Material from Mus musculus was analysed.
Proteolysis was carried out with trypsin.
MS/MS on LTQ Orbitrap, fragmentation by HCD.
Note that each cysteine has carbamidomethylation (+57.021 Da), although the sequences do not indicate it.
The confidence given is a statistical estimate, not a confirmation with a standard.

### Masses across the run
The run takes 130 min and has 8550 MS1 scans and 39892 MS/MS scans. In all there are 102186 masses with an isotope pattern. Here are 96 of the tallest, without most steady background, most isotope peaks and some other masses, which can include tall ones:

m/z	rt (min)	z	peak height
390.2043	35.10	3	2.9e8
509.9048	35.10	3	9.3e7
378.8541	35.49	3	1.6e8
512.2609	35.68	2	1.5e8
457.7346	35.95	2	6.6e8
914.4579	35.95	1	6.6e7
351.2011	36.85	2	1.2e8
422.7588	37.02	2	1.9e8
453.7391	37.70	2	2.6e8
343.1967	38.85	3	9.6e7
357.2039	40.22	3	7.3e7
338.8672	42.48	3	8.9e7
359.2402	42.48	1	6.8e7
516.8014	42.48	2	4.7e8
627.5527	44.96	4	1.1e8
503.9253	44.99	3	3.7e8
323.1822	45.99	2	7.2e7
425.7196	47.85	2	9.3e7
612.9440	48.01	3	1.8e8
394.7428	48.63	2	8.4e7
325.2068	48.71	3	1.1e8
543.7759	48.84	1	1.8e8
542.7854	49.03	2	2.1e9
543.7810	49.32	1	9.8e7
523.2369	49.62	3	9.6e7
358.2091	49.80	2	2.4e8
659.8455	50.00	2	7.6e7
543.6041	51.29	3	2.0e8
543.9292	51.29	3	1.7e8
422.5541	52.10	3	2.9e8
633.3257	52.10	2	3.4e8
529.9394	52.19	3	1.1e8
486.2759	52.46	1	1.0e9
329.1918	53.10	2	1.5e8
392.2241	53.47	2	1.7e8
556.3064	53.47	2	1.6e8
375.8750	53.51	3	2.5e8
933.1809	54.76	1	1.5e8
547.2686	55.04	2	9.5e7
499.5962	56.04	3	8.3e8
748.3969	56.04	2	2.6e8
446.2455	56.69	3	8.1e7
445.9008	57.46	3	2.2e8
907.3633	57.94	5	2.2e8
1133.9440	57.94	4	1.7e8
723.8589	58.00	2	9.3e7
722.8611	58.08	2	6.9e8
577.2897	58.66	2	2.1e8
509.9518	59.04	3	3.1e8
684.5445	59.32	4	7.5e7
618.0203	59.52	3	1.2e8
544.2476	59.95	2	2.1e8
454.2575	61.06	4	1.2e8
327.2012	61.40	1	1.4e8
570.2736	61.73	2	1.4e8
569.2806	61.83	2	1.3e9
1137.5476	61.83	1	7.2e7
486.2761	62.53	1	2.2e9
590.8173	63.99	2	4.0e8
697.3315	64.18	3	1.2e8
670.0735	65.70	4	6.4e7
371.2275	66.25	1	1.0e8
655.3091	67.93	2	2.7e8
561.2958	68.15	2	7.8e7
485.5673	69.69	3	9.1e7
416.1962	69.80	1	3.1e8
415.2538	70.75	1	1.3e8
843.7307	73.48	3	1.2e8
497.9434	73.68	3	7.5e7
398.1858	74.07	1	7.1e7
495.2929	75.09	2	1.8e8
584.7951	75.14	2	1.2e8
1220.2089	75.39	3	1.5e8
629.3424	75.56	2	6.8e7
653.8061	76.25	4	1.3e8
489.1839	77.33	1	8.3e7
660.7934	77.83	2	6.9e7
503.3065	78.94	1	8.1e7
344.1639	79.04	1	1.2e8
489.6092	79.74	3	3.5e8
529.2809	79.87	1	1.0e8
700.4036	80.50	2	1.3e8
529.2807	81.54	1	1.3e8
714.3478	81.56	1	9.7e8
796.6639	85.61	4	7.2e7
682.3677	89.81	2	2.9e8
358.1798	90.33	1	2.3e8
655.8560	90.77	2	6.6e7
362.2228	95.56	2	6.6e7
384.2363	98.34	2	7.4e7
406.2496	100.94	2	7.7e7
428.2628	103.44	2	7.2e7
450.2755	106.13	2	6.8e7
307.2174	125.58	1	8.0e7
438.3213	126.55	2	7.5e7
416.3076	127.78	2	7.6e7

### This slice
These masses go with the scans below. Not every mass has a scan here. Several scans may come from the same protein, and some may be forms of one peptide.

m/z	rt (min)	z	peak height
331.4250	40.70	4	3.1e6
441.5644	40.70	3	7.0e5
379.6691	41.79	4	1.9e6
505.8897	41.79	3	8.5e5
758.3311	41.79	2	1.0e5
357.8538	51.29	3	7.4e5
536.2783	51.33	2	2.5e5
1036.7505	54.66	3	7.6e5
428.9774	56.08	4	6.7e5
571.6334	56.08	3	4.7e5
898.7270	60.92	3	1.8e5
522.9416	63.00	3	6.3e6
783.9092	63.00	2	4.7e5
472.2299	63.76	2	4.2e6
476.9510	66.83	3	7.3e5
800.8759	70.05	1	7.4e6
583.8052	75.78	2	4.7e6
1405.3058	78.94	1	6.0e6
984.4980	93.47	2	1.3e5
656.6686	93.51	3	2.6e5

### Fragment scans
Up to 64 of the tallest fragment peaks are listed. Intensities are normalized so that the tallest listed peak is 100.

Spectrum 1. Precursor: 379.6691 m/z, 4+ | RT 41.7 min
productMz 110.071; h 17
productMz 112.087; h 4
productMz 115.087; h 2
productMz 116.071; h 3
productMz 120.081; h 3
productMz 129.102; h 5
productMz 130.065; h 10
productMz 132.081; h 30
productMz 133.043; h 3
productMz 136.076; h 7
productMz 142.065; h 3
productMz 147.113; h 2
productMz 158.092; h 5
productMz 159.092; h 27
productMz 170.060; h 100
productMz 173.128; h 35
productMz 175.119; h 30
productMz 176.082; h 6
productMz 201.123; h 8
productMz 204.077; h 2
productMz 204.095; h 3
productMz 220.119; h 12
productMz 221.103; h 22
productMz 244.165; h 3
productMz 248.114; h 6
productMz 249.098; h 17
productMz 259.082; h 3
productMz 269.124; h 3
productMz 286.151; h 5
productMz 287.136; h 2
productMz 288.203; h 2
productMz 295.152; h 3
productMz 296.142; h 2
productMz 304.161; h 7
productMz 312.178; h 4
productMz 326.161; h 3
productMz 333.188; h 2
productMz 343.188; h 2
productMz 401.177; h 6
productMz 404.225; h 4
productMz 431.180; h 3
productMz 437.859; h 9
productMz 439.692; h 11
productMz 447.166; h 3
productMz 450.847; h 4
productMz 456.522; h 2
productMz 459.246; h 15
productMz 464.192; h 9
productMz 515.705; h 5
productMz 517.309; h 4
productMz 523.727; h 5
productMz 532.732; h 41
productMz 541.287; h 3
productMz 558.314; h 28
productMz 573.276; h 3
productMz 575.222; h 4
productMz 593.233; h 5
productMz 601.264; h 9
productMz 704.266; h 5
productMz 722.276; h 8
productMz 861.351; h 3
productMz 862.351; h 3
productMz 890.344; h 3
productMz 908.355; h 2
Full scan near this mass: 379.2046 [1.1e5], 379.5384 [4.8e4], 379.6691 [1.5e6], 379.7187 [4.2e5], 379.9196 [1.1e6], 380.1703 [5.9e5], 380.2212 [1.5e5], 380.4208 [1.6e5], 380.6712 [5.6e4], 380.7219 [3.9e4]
Annotated peaks: 175.119 y1, 304.161 y2, 464.192 y3, 593.233 y4, 722.276 y5, 439.692 y6++, 532.732 y7++, 601.264 y8++, 401.177 y8+++, 158.092 y1-NH3, 286.151 y2-H2O, 287.136 y2-NH3, 447.166 y3-NH3, 575.222 y4-H2O, 704.266 y5-H2O, 861.351 y6-NH3, 431.180 y6-NH3++, 523.727 y7-H2O++, 110.071 immonium H, 112.087 immonium R-NH3, 133.043 immonium C(cam), 159.092 immonium W
Rank 1: WQHWREECER (confident, 99%)
From: Nuclear pore complex protein Nup85 (Nup85, Q8R480)

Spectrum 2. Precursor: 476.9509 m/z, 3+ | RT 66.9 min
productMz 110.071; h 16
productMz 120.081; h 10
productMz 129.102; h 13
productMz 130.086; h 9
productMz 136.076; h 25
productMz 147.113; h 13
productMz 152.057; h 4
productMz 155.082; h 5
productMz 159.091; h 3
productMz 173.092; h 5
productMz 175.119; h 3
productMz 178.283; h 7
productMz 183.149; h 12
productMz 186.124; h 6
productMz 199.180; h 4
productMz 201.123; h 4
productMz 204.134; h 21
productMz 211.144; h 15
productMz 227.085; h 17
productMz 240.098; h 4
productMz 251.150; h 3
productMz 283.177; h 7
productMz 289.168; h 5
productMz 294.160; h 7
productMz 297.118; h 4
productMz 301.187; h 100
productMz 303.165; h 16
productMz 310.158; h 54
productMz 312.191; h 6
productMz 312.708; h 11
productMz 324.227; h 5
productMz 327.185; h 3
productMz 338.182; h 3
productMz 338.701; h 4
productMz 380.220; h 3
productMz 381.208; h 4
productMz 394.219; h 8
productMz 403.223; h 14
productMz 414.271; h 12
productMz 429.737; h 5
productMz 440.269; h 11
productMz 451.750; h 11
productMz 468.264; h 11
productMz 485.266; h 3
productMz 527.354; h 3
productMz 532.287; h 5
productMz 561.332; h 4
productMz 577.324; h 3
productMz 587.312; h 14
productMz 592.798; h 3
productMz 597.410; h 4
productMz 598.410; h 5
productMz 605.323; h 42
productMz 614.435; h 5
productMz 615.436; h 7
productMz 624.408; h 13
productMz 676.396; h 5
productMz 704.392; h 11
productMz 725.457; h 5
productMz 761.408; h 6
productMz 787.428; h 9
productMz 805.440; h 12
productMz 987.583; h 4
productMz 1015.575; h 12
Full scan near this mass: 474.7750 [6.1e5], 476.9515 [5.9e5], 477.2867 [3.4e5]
Annotated peaks: 147.113 y1, 204.134 y2, 301.187 y3, 414.271 y4, 527.354 y5, 624.408 y6, 312.708 y6++, 725.457 y7, 468.264 b2, 605.323 b3, 303.165 b3++, 704.392 b4, 805.440 b5, 403.223 b5++, 451.750 b6++, 1015.575 b7, 129.102 y1-H2O, 130.086 y1-NH3, 186.124 y2-H2O, 283.177 y3-H2O, 587.312 b3-H2O, 294.160 b3-H2O++, 787.428 b5-H2O, 394.219 b5-H2O++, 327.185 a1, 440.269 a2, 577.324 a3, 676.396 a4, 987.583 a7, 155.082 internal PG, 183.149 internal PL-CO, 201.123 internal VT, 211.144 internal PL, 251.150 internal IH, 312.191 internal TPL, 324.227 internal PLI, 338.182 internal HVT, 110.071 immonium H
Rank 1: K(bio)IHVTPLIPGK (fairly confident, 90%)
From: Cleavage stimulation factor subunit 2 tau variant (Cstf2t, Q8C7E9)

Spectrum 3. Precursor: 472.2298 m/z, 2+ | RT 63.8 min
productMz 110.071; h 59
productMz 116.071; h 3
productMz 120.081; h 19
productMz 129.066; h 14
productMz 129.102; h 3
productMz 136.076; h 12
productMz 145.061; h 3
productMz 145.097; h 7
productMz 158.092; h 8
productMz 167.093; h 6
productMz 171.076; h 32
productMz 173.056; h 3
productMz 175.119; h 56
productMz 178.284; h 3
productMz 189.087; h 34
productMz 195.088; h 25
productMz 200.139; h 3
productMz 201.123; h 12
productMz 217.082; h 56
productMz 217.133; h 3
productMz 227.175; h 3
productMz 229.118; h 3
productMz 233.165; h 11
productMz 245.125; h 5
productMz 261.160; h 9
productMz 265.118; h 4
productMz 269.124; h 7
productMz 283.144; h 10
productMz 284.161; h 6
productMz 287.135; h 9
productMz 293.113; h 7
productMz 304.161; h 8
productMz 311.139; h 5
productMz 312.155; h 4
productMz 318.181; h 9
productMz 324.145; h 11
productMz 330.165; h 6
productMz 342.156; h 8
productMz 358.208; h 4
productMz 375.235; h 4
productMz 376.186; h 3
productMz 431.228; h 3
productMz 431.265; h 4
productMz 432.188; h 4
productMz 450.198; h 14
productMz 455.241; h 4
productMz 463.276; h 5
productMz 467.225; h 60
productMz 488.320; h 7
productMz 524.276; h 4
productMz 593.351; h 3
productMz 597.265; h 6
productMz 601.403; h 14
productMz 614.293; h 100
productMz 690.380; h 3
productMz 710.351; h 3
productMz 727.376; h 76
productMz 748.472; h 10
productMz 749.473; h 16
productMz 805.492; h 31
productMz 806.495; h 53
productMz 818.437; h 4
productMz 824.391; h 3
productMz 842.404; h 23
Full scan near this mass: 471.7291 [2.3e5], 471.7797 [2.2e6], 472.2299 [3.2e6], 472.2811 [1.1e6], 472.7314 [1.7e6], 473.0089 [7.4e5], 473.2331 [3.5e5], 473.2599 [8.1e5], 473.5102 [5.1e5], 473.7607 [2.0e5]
Annotated peaks: 175.119 y1, 304.161 y2, 467.225 y3, 614.293 y4, 727.376 y5, 842.404 y6, 217.082 b2, 330.165 b3, 158.092 y1-NH3, 287.135 y2-NH3, 450.198 y3-NH3, 597.265 y4-NH3, 710.351 y5-NH3, 824.391 y6-H2O, 312.155 b3-H2O, 189.087 a2, 201.123 internal DL-CO, 229.118 internal DL, 233.165 internal LF-CO, 261.160 internal LF, 265.118 internal YE-CO, 283.144 internal FY-CO, 293.113 internal YE, 311.139 internal FY, 376.186 internal DLF, 120.081 immonium F, 136.076 immonium Y
Rank 1: TDLFYER (confident, 99%)
From: PHD finger-like domain-containing protein 5A (Phf5a, P83870)
Looks chimeric with: HGFLILSR/2 at m/z 471.78, with 195.088 b2, 342.156 b3, 375.235 y3, 455.241 b4, 488.320 y4, 601.403 y5, 748.472 y6, 805.492 y7

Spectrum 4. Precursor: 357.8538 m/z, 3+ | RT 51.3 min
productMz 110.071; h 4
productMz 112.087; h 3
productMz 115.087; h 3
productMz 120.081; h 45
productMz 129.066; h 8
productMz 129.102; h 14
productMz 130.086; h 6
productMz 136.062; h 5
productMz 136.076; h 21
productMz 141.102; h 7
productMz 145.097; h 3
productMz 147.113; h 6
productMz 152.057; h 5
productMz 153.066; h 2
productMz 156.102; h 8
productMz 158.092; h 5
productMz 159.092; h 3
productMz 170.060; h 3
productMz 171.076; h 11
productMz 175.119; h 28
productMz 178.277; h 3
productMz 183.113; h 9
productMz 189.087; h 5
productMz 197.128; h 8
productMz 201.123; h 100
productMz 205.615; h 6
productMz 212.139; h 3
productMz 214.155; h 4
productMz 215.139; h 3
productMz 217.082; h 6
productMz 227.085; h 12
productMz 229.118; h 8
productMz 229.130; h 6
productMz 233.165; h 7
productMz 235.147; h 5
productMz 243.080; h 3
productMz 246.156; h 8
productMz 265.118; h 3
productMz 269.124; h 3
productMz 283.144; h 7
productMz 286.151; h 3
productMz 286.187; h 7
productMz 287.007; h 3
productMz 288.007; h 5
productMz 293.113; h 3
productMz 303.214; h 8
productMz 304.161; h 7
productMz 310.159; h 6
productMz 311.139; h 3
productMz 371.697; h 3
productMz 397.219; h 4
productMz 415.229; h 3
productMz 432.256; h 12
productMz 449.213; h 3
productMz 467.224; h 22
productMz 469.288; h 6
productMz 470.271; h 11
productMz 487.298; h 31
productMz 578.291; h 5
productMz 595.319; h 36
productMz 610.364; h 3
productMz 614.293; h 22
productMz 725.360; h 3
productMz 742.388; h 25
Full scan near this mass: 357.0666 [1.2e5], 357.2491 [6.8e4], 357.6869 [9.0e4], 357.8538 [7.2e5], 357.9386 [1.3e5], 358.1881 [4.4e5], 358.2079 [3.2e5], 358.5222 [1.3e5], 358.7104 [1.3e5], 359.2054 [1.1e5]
Compared with scan 3, this peptide measures about 128.09 Da heavier. Shared peaks include scan 3's b2. Shifted by that mass: that scan's y1 to 303.214 (y2 here), y2 to 432.256 (y3 here), y3 to 595.319 (y4 here), y4 to 742.388 (y5 here).
Annotated peaks: 147.113 y1, 303.214 y2, 432.256 y3, 595.319 y4, 742.388 y5, 371.697 y5++, 217.082 b2, 129.102 y1-H2O, 130.086 y1-NH3, 286.187 y2-NH3, 415.229 y3-NH3, 578.291 y4-NH3, 725.360 y5-NH3, 189.087 a2, 449.213 internal YER, 112.087 immonium R-NH3, 120.081 immonium F, 136.076 immonium Y
Rank 1: TDLFYERK (confident, 99%)
From: PHD finger-like domain-containing protein 5A (Phf5a, P83870)

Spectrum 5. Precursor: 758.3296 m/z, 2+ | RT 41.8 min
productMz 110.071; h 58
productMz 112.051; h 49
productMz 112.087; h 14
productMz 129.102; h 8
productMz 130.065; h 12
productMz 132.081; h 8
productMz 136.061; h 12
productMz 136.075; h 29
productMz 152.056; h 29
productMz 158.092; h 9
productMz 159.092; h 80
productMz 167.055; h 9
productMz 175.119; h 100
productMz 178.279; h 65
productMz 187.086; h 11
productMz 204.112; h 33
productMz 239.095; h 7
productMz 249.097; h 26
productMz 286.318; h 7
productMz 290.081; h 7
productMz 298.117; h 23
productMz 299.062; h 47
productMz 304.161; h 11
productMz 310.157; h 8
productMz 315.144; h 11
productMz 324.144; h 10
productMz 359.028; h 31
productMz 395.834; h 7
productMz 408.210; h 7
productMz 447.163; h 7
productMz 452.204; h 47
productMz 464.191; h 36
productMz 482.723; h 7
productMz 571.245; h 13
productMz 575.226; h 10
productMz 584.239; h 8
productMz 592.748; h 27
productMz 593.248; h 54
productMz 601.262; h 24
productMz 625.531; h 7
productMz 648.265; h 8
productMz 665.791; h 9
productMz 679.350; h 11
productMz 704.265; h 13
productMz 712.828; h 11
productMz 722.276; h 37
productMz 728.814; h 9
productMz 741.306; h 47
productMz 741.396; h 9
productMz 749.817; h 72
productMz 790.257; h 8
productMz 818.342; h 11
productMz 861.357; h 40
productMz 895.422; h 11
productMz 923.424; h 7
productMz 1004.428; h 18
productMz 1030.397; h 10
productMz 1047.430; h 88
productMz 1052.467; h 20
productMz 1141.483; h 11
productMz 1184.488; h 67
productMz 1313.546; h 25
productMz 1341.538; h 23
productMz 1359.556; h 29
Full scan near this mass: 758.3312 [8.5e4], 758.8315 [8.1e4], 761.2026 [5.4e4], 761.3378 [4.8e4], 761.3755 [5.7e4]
Same neutral mass as scan 1, in a different charge state and at about the same time. The peaks in common include scan 1's y1, y2, y3, y5 and y8++.
Annotated peaks: 175.119 y1, 304.161 y2, 464.191 y3, 722.276 y5, 601.262 y8++, 315.144 b2, 452.204 b3, 923.424 b6, 1052.467 b7, 1341.538 b9, 158.092 y1-NH3, 447.163 y3-NH3, 575.226 y4-H2O, 704.265 y5-H2O, 861.357 y6-NH3, 1047.430 y7-NH3, 1184.488 y8-NH3, 592.748 y8-NH3++, 298.117 b2-NH3, 1313.546 a9, 749.817 prec-NH3++, 290.081 internal EC, 324.144 internal HW, 110.071 immonium H, 112.087 immonium R-NH3, 159.092 immonium W
Rank 1: WQHWREECER (confident, 99%)
From: Nuclear pore complex protein Nup85 (Nup85, Q8R480)

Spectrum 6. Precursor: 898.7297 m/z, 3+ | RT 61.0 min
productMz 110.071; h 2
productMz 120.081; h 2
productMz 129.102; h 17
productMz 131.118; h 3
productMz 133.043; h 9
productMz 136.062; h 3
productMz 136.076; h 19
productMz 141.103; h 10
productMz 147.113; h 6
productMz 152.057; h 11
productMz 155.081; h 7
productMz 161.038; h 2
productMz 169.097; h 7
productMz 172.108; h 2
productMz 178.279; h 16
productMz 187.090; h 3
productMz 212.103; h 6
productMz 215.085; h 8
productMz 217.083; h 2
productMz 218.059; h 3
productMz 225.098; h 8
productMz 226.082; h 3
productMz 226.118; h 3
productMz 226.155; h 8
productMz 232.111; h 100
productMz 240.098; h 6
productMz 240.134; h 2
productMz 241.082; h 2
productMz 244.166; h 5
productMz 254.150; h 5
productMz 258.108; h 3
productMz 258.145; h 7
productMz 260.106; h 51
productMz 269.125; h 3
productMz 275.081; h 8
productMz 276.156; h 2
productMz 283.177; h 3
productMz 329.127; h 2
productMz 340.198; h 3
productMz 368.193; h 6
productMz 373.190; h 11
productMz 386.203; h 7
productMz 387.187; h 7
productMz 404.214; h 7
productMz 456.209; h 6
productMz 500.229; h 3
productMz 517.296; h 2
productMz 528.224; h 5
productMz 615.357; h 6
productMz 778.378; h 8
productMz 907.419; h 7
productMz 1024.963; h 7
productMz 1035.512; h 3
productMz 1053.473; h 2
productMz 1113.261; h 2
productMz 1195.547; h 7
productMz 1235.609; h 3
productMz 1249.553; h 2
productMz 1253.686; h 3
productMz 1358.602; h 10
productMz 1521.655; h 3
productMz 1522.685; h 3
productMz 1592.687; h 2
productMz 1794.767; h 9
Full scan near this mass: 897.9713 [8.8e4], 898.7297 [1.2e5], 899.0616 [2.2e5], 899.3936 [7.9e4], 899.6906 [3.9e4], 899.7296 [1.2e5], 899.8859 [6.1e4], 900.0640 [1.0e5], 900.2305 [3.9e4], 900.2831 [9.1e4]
Annotated peaks: 147.113 y1, 276.156 y2, 404.214 y3, 517.296 y4, 778.378 y6, 907.419 y7, 1035.512 y8, 1195.547 y9, 1358.602 y10, 1794.767 y14, 260.106 b2, 373.190 b3, 129.102 y1-H2O, 258.145 y2-H2O, 386.203 y3-H2O, 387.187 y3-NH3, 133.043 a1, 232.111 a2, 155.081 internal GP, 212.103 internal GGP, 218.059 internal CG, 240.098 internal QE-H2O, 254.150 internal PGV, 258.108 internal QE, 269.125 internal GGPG, 275.081 internal CGG, 456.209 internal PGVSD, 136.076 immonium Y
Rank 1: CVICGGPGVSDAYYCKECTIQEK (confident, 99%)
From: PHD finger-like domain-containing protein 5A (Phf5a, P83870)

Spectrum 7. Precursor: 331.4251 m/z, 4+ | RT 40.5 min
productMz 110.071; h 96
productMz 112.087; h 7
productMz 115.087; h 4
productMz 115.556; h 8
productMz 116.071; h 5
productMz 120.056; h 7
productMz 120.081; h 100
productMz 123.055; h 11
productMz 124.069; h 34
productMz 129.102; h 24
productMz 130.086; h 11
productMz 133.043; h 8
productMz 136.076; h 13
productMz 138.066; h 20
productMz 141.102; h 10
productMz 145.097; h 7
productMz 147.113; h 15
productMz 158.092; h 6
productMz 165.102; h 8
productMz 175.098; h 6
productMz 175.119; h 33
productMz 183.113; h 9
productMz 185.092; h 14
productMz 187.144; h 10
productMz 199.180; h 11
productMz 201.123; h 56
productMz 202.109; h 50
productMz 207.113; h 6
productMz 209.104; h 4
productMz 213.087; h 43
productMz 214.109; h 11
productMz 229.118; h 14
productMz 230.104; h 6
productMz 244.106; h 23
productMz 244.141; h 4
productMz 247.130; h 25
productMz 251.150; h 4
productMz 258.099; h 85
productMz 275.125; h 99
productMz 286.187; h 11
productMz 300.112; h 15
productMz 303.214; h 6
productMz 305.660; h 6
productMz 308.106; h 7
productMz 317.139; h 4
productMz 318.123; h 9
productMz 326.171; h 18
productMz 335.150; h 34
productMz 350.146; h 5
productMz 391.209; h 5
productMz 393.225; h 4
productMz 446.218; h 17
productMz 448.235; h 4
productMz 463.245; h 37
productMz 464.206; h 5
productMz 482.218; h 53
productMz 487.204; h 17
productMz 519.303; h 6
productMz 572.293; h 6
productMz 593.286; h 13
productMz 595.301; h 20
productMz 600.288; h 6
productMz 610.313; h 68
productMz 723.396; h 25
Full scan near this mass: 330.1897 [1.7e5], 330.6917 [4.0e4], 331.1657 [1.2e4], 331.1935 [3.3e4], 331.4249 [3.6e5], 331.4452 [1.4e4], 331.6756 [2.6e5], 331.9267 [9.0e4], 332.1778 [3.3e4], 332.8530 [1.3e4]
Annotated peaks: 147.113 y1, 303.214 y2, 463.245 y3, 610.313 y4, 305.660 y4++, 723.396 y5, 275.125 b2, 138.066 b2++, 487.204 b4, 244.106 b4++, 600.288 b5, 129.102 y1-H2O, 130.086 y1-NH3, 286.187 y2-NH3, 446.218 y3-NH3, 593.286 y4-NH3, 247.130 a2, 572.293 a5, 185.092 internal PD-CO, 201.123 internal DL-CO, 213.087 internal PD, 229.118 internal DL, 308.106 internal FC, 317.139 internal CR, 326.171 internal PDL, 350.146 internal HPD, 464.206 internal FCR, 110.071 immonium H, 112.087 immonium R-NH3, 120.081 immonium F, 133.043 immonium C(cam)
Rank 1: HHPDLIFCRK (confident, 99%)
From: PHD finger-like domain-containing protein 5A (Phf5a, P83870)

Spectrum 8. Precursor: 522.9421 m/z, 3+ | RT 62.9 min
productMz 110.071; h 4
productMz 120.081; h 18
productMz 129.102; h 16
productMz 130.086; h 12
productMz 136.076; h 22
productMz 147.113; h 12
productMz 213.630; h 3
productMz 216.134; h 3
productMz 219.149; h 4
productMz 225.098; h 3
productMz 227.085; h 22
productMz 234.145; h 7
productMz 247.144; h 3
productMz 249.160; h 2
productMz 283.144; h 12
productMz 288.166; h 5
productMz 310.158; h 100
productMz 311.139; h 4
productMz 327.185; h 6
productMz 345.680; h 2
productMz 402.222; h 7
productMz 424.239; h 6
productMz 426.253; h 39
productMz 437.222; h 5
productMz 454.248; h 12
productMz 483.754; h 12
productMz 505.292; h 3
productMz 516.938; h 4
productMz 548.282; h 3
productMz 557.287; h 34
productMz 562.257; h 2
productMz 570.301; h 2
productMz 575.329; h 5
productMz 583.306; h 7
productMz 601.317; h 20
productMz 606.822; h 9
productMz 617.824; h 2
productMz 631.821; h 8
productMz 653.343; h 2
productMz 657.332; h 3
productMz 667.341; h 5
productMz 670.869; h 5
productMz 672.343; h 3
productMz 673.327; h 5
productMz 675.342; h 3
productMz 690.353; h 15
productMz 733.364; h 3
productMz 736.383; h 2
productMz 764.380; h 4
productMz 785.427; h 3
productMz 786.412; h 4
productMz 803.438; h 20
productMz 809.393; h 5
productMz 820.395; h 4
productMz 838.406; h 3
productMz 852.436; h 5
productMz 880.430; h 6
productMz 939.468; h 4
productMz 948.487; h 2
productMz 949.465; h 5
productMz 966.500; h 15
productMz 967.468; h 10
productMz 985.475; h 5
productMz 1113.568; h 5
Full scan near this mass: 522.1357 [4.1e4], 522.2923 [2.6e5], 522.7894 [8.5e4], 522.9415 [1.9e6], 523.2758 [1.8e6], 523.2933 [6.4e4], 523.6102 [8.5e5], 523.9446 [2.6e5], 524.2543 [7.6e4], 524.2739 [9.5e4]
Annotated peaks: 147.113 y1, 234.145 y2, 575.329 y5, 288.166 y5++, 690.353 y6, 345.680 y6++, 803.438 y7, 402.222 y7++, 966.500 y8, 483.754 y8++, 1113.568 y9, 557.287 y9++, 606.822 y10++, 454.248 b2, 601.317 b3, 764.380 b4, 631.821 b8++, 667.341 b9++, 129.102 y1-H2O, 130.086 y1-NH3, 216.134 y2-H2O, 672.343 y6-H2O, 673.327 y6-NH3, 785.427 y7-H2O, 786.412 y7-NH3, 948.487 y8-H2O, 949.465 y8-NH3, 548.282 y9-H2O++, 437.222 b2-NH3, 583.306 b3-H2O, 327.185 a1, 426.253 a2, 736.383 a4, 516.938 prec-H2O+++, 219.149 internal VF-CO, 247.144 internal VF, 283.144 internal FY-CO, 311.139 internal FY, 120.081 immonium F, 136.076 immonium Y
Rank 1: K(bio)VFYIDRNASK (fairly confident, 90%)
From: Lysine-rich nucleolar protein 1 (Knop1, Q9Z2Q2)

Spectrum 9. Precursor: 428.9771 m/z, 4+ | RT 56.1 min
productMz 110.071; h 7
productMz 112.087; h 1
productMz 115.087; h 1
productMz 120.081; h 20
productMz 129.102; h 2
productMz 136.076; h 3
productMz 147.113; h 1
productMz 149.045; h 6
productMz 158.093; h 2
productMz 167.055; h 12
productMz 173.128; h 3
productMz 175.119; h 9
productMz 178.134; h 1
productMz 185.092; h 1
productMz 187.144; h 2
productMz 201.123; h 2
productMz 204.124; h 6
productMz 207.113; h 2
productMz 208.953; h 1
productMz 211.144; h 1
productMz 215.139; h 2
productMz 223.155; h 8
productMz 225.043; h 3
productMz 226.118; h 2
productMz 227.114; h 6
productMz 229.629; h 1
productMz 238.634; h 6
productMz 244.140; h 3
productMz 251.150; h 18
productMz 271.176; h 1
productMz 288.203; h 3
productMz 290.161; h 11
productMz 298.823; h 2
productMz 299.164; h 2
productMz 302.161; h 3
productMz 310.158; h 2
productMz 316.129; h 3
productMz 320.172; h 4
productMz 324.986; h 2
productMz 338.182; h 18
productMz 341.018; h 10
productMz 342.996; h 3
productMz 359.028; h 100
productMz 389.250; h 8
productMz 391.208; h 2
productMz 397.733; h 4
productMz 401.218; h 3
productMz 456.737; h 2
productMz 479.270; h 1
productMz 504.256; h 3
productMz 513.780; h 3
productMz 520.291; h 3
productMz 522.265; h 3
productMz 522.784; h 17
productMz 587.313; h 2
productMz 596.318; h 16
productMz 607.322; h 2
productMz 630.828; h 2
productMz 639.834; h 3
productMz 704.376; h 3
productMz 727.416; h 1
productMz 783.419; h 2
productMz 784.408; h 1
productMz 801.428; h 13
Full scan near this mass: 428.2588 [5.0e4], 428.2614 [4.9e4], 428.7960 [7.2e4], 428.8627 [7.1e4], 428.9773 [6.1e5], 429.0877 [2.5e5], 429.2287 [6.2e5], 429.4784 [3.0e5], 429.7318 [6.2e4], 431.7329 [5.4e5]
Annotated peaks: 175.119 y1, 288.203 y2, 389.250 y3, 520.291 y4, 607.322 y5, 704.376 y6, 801.428 y7, 401.218 y7++, 479.270 y8++, 522.784 y9++, 596.318 y10++, 639.834 y11++, 251.150 b2, 338.182 b3, 522.265 b5, 456.737 b8++, 158.093 y1-NH3, 271.176 y2-NH3, 783.419 y7-H2O, 784.408 y7-NH3, 513.780 y9-H2O++, 587.313 y10-H2O++, 630.828 y11-H2O++, 320.172 b3-H2O, 504.256 b5-H2O, 223.155 a2, 173.128 internal LS-CO, 185.092 internal SP, 187.144 internal TI-CO, 201.123 internal LS, 215.139 internal TI, 244.140 internal SR, 391.208 internal FSR, 110.071 immonium H, 112.087 immonium R-NH3, 120.081 immonium F
Rank 1: HLSPSFSRPPSMTIR (confident, 99%)
From: Lysine-rich nucleolar protein 1 (Knop1, Q9Z2Q2)

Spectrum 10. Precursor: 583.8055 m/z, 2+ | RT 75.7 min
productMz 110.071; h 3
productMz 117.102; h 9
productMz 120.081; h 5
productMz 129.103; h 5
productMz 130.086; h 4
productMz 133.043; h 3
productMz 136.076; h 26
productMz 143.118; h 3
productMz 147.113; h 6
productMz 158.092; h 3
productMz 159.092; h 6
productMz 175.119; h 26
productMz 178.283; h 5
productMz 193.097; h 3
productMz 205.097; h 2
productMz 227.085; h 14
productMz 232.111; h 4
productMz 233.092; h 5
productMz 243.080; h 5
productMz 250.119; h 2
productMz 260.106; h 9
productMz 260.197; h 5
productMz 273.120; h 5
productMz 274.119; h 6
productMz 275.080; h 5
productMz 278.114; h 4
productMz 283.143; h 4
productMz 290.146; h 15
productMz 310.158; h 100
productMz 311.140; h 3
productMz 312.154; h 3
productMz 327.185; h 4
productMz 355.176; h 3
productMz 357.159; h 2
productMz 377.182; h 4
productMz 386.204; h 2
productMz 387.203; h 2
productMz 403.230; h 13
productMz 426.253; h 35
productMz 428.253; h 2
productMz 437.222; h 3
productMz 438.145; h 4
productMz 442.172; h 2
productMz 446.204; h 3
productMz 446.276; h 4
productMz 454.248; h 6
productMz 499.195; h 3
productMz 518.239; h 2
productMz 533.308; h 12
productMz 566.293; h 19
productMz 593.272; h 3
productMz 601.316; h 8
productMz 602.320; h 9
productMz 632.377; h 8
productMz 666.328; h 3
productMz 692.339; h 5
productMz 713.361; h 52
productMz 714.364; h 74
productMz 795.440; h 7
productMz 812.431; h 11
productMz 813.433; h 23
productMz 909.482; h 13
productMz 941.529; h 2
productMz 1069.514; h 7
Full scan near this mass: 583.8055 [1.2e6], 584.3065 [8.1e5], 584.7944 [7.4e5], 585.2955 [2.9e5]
Relative to scan 8, this peptide measures about 400.21 Da lighter. Shared peaks include that scan's b2 and b3. Shifted by that mass: scan 8's y5 to 175.119 (y1 here), y6 to 290.146 (y2 here), y7 to 403.230 (y3 here), y8 to 566.293 (y4 here), y9 to 713.361 (y5 here).
Annotated peaks: 175.119 y1, 290.146 y2, 403.230 y3, 566.293 y4, 713.361 y5, 812.431 y6, 454.248 b2, 601.316 b3, 158.092 y1-NH3, 273.120 y2-NH3, 386.204 y3-NH3, 437.222 b2-NH3, 327.185 a1, 426.253 a2, 120.081 immonium F, 136.076 immonium Y
Rank 1: K(bio)VFYIDR (fairly confident, 90%)
From: Lysine-rich nucleolar protein 1 (Knop1, Q9Z2Q2)

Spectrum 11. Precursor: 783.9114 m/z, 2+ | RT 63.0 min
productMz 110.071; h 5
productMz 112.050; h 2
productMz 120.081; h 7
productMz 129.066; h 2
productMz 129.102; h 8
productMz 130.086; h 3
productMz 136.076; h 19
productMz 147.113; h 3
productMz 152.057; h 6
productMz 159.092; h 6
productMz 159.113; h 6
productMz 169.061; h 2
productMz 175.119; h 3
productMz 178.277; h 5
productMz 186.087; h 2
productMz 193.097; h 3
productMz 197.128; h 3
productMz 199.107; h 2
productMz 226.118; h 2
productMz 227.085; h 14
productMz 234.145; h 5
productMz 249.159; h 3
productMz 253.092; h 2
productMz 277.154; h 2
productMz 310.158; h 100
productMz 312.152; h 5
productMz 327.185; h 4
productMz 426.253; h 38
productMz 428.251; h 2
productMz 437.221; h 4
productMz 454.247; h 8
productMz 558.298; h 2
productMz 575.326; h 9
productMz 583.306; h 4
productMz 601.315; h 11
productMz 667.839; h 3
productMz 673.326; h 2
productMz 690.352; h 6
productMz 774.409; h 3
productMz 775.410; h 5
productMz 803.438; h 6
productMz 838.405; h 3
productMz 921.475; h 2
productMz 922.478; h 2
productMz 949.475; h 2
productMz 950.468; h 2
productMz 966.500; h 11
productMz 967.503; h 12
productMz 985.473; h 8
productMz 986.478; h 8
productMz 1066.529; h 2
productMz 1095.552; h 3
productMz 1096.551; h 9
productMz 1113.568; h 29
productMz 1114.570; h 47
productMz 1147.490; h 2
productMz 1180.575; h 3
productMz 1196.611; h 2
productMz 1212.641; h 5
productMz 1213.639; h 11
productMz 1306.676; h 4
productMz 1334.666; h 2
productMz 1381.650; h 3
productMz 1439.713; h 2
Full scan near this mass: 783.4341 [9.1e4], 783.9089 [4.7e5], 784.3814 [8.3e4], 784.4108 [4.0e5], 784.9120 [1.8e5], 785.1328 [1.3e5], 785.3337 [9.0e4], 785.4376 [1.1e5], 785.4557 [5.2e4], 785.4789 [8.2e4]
Same neutral mass as scan 8, at another charge and at about the same time. Shared peaks include scan 8's b3, y1, y2, y5, y6, y7, y8 and y9.
Annotated peaks: 147.113 y1, 234.145 y2, 575.326 y5, 690.352 y6, 803.438 y7, 966.500 y8, 1113.568 y9, 1212.641 y10, 454.247 b2, 601.315 b3, 129.102 y1-H2O, 130.086 y1-NH3, 558.298 y5-NH3, 673.326 y6-NH3, 949.475 y8-NH3, 1095.552 y9-H2O, 1096.551 y9-NH3, 437.221 b2-NH3, 583.306 b3-H2O, 327.185 a1, 426.253 a2, 120.081 immonium F, 136.076 immonium Y, 967.503 y8 M+1
Rank 1: K(bio)VFYIDRNASK (fairly confident, 90%)
From: Lysine-rich nucleolar protein 1 (Knop1, Q9Z2Q2)

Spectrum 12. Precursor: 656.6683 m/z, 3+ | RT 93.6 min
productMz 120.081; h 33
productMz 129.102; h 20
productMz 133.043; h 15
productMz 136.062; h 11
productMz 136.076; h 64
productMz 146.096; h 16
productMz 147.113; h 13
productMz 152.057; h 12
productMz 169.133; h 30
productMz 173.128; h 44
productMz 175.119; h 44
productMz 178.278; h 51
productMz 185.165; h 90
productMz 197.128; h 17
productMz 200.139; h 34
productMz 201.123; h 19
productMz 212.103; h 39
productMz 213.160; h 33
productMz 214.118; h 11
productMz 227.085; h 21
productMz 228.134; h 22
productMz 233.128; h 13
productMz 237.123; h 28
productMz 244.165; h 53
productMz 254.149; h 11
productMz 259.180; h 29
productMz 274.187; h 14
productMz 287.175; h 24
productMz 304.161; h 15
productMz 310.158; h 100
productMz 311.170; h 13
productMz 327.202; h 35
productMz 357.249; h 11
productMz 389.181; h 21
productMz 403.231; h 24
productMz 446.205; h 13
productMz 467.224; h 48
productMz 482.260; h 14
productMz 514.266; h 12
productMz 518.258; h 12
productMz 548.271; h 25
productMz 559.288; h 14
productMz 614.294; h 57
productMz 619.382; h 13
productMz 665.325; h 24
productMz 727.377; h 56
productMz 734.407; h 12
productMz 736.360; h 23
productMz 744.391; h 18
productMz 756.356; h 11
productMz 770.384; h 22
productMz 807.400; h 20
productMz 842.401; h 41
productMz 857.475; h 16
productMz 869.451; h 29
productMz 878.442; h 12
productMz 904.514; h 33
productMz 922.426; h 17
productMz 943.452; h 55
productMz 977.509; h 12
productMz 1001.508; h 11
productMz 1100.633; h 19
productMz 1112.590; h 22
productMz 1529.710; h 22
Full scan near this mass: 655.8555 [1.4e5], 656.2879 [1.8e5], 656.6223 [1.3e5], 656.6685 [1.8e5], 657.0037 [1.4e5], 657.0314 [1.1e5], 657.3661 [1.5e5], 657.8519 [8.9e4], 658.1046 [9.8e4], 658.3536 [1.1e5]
Against scan 3, the neutral mass is about 1024.54 Da heavier. Recurring here: that scan's y1, y2, y3, y4, y5 and y6.
Annotated peaks: 175.119 y1, 304.161 y2, 467.224 y3, 614.294 y4, 727.377 y5, 842.401 y6, 943.452 y7, 213.160 b2, 327.202 b3, 185.165 a2, 120.081 immonium F, 136.076 immonium Y
Rank 1: IVNLGSSK(bio)TDLFYER (fairly confident, 90%)
From: PHD finger-like domain-containing protein 5A (Phf5a, P83870)

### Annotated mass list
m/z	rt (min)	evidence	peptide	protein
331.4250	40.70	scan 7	HHPDLIFCRK	Phf5a
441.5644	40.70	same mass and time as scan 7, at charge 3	HHPDLIFCRK	Phf5a
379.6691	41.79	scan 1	WQHWREECER	Nup85
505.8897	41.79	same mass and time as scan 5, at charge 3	WQHWREECER	Nup85
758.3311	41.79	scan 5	WQHWREECER	Nup85
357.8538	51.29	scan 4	TDLFYERK	Phf5a
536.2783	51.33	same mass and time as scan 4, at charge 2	TDLFYERK	Phf5a
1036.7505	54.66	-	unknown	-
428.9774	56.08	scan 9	HLSPSFSRPPSMTIR	Knop1
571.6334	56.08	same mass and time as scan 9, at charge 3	HLSPSFSRPPSMTIR	Knop1
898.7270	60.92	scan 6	CVICGGPGVSDAYYCKECTIQEK	Phf5a
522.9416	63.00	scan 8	K(bio)VFYIDRNASK	Knop1
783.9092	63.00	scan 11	K(bio)VFYIDRNASK	Knop1
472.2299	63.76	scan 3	TDLFYER	Phf5a
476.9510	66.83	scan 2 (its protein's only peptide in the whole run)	K(bio)IHVTPLIPGK	Cstf2t (rests on one peptide)
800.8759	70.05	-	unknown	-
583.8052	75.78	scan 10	K(bio)VFYIDR	Knop1
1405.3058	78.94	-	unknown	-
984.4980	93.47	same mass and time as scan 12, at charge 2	IVNLGSSK(bio)TDLFYER	Phf5a
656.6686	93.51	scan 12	IVNLGSSK(bio)TDLFYER	Phf5a

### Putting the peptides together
- Scans 3, 4, 6, 7 and 12: 5 peptides of PHD finger-like domain-containing protein 5A (Phf5a, P83870). These scans cover residues 4-13, 58-80 and 88-103 of its 110 residues.
- Scans 8, 9, 10 and 11: 3 peptides of Lysine-rich nucleolar protein 1 (Knop1, Q9Z2Q2). These scans cover residues 405-419 and 462-472 of its 478 residues.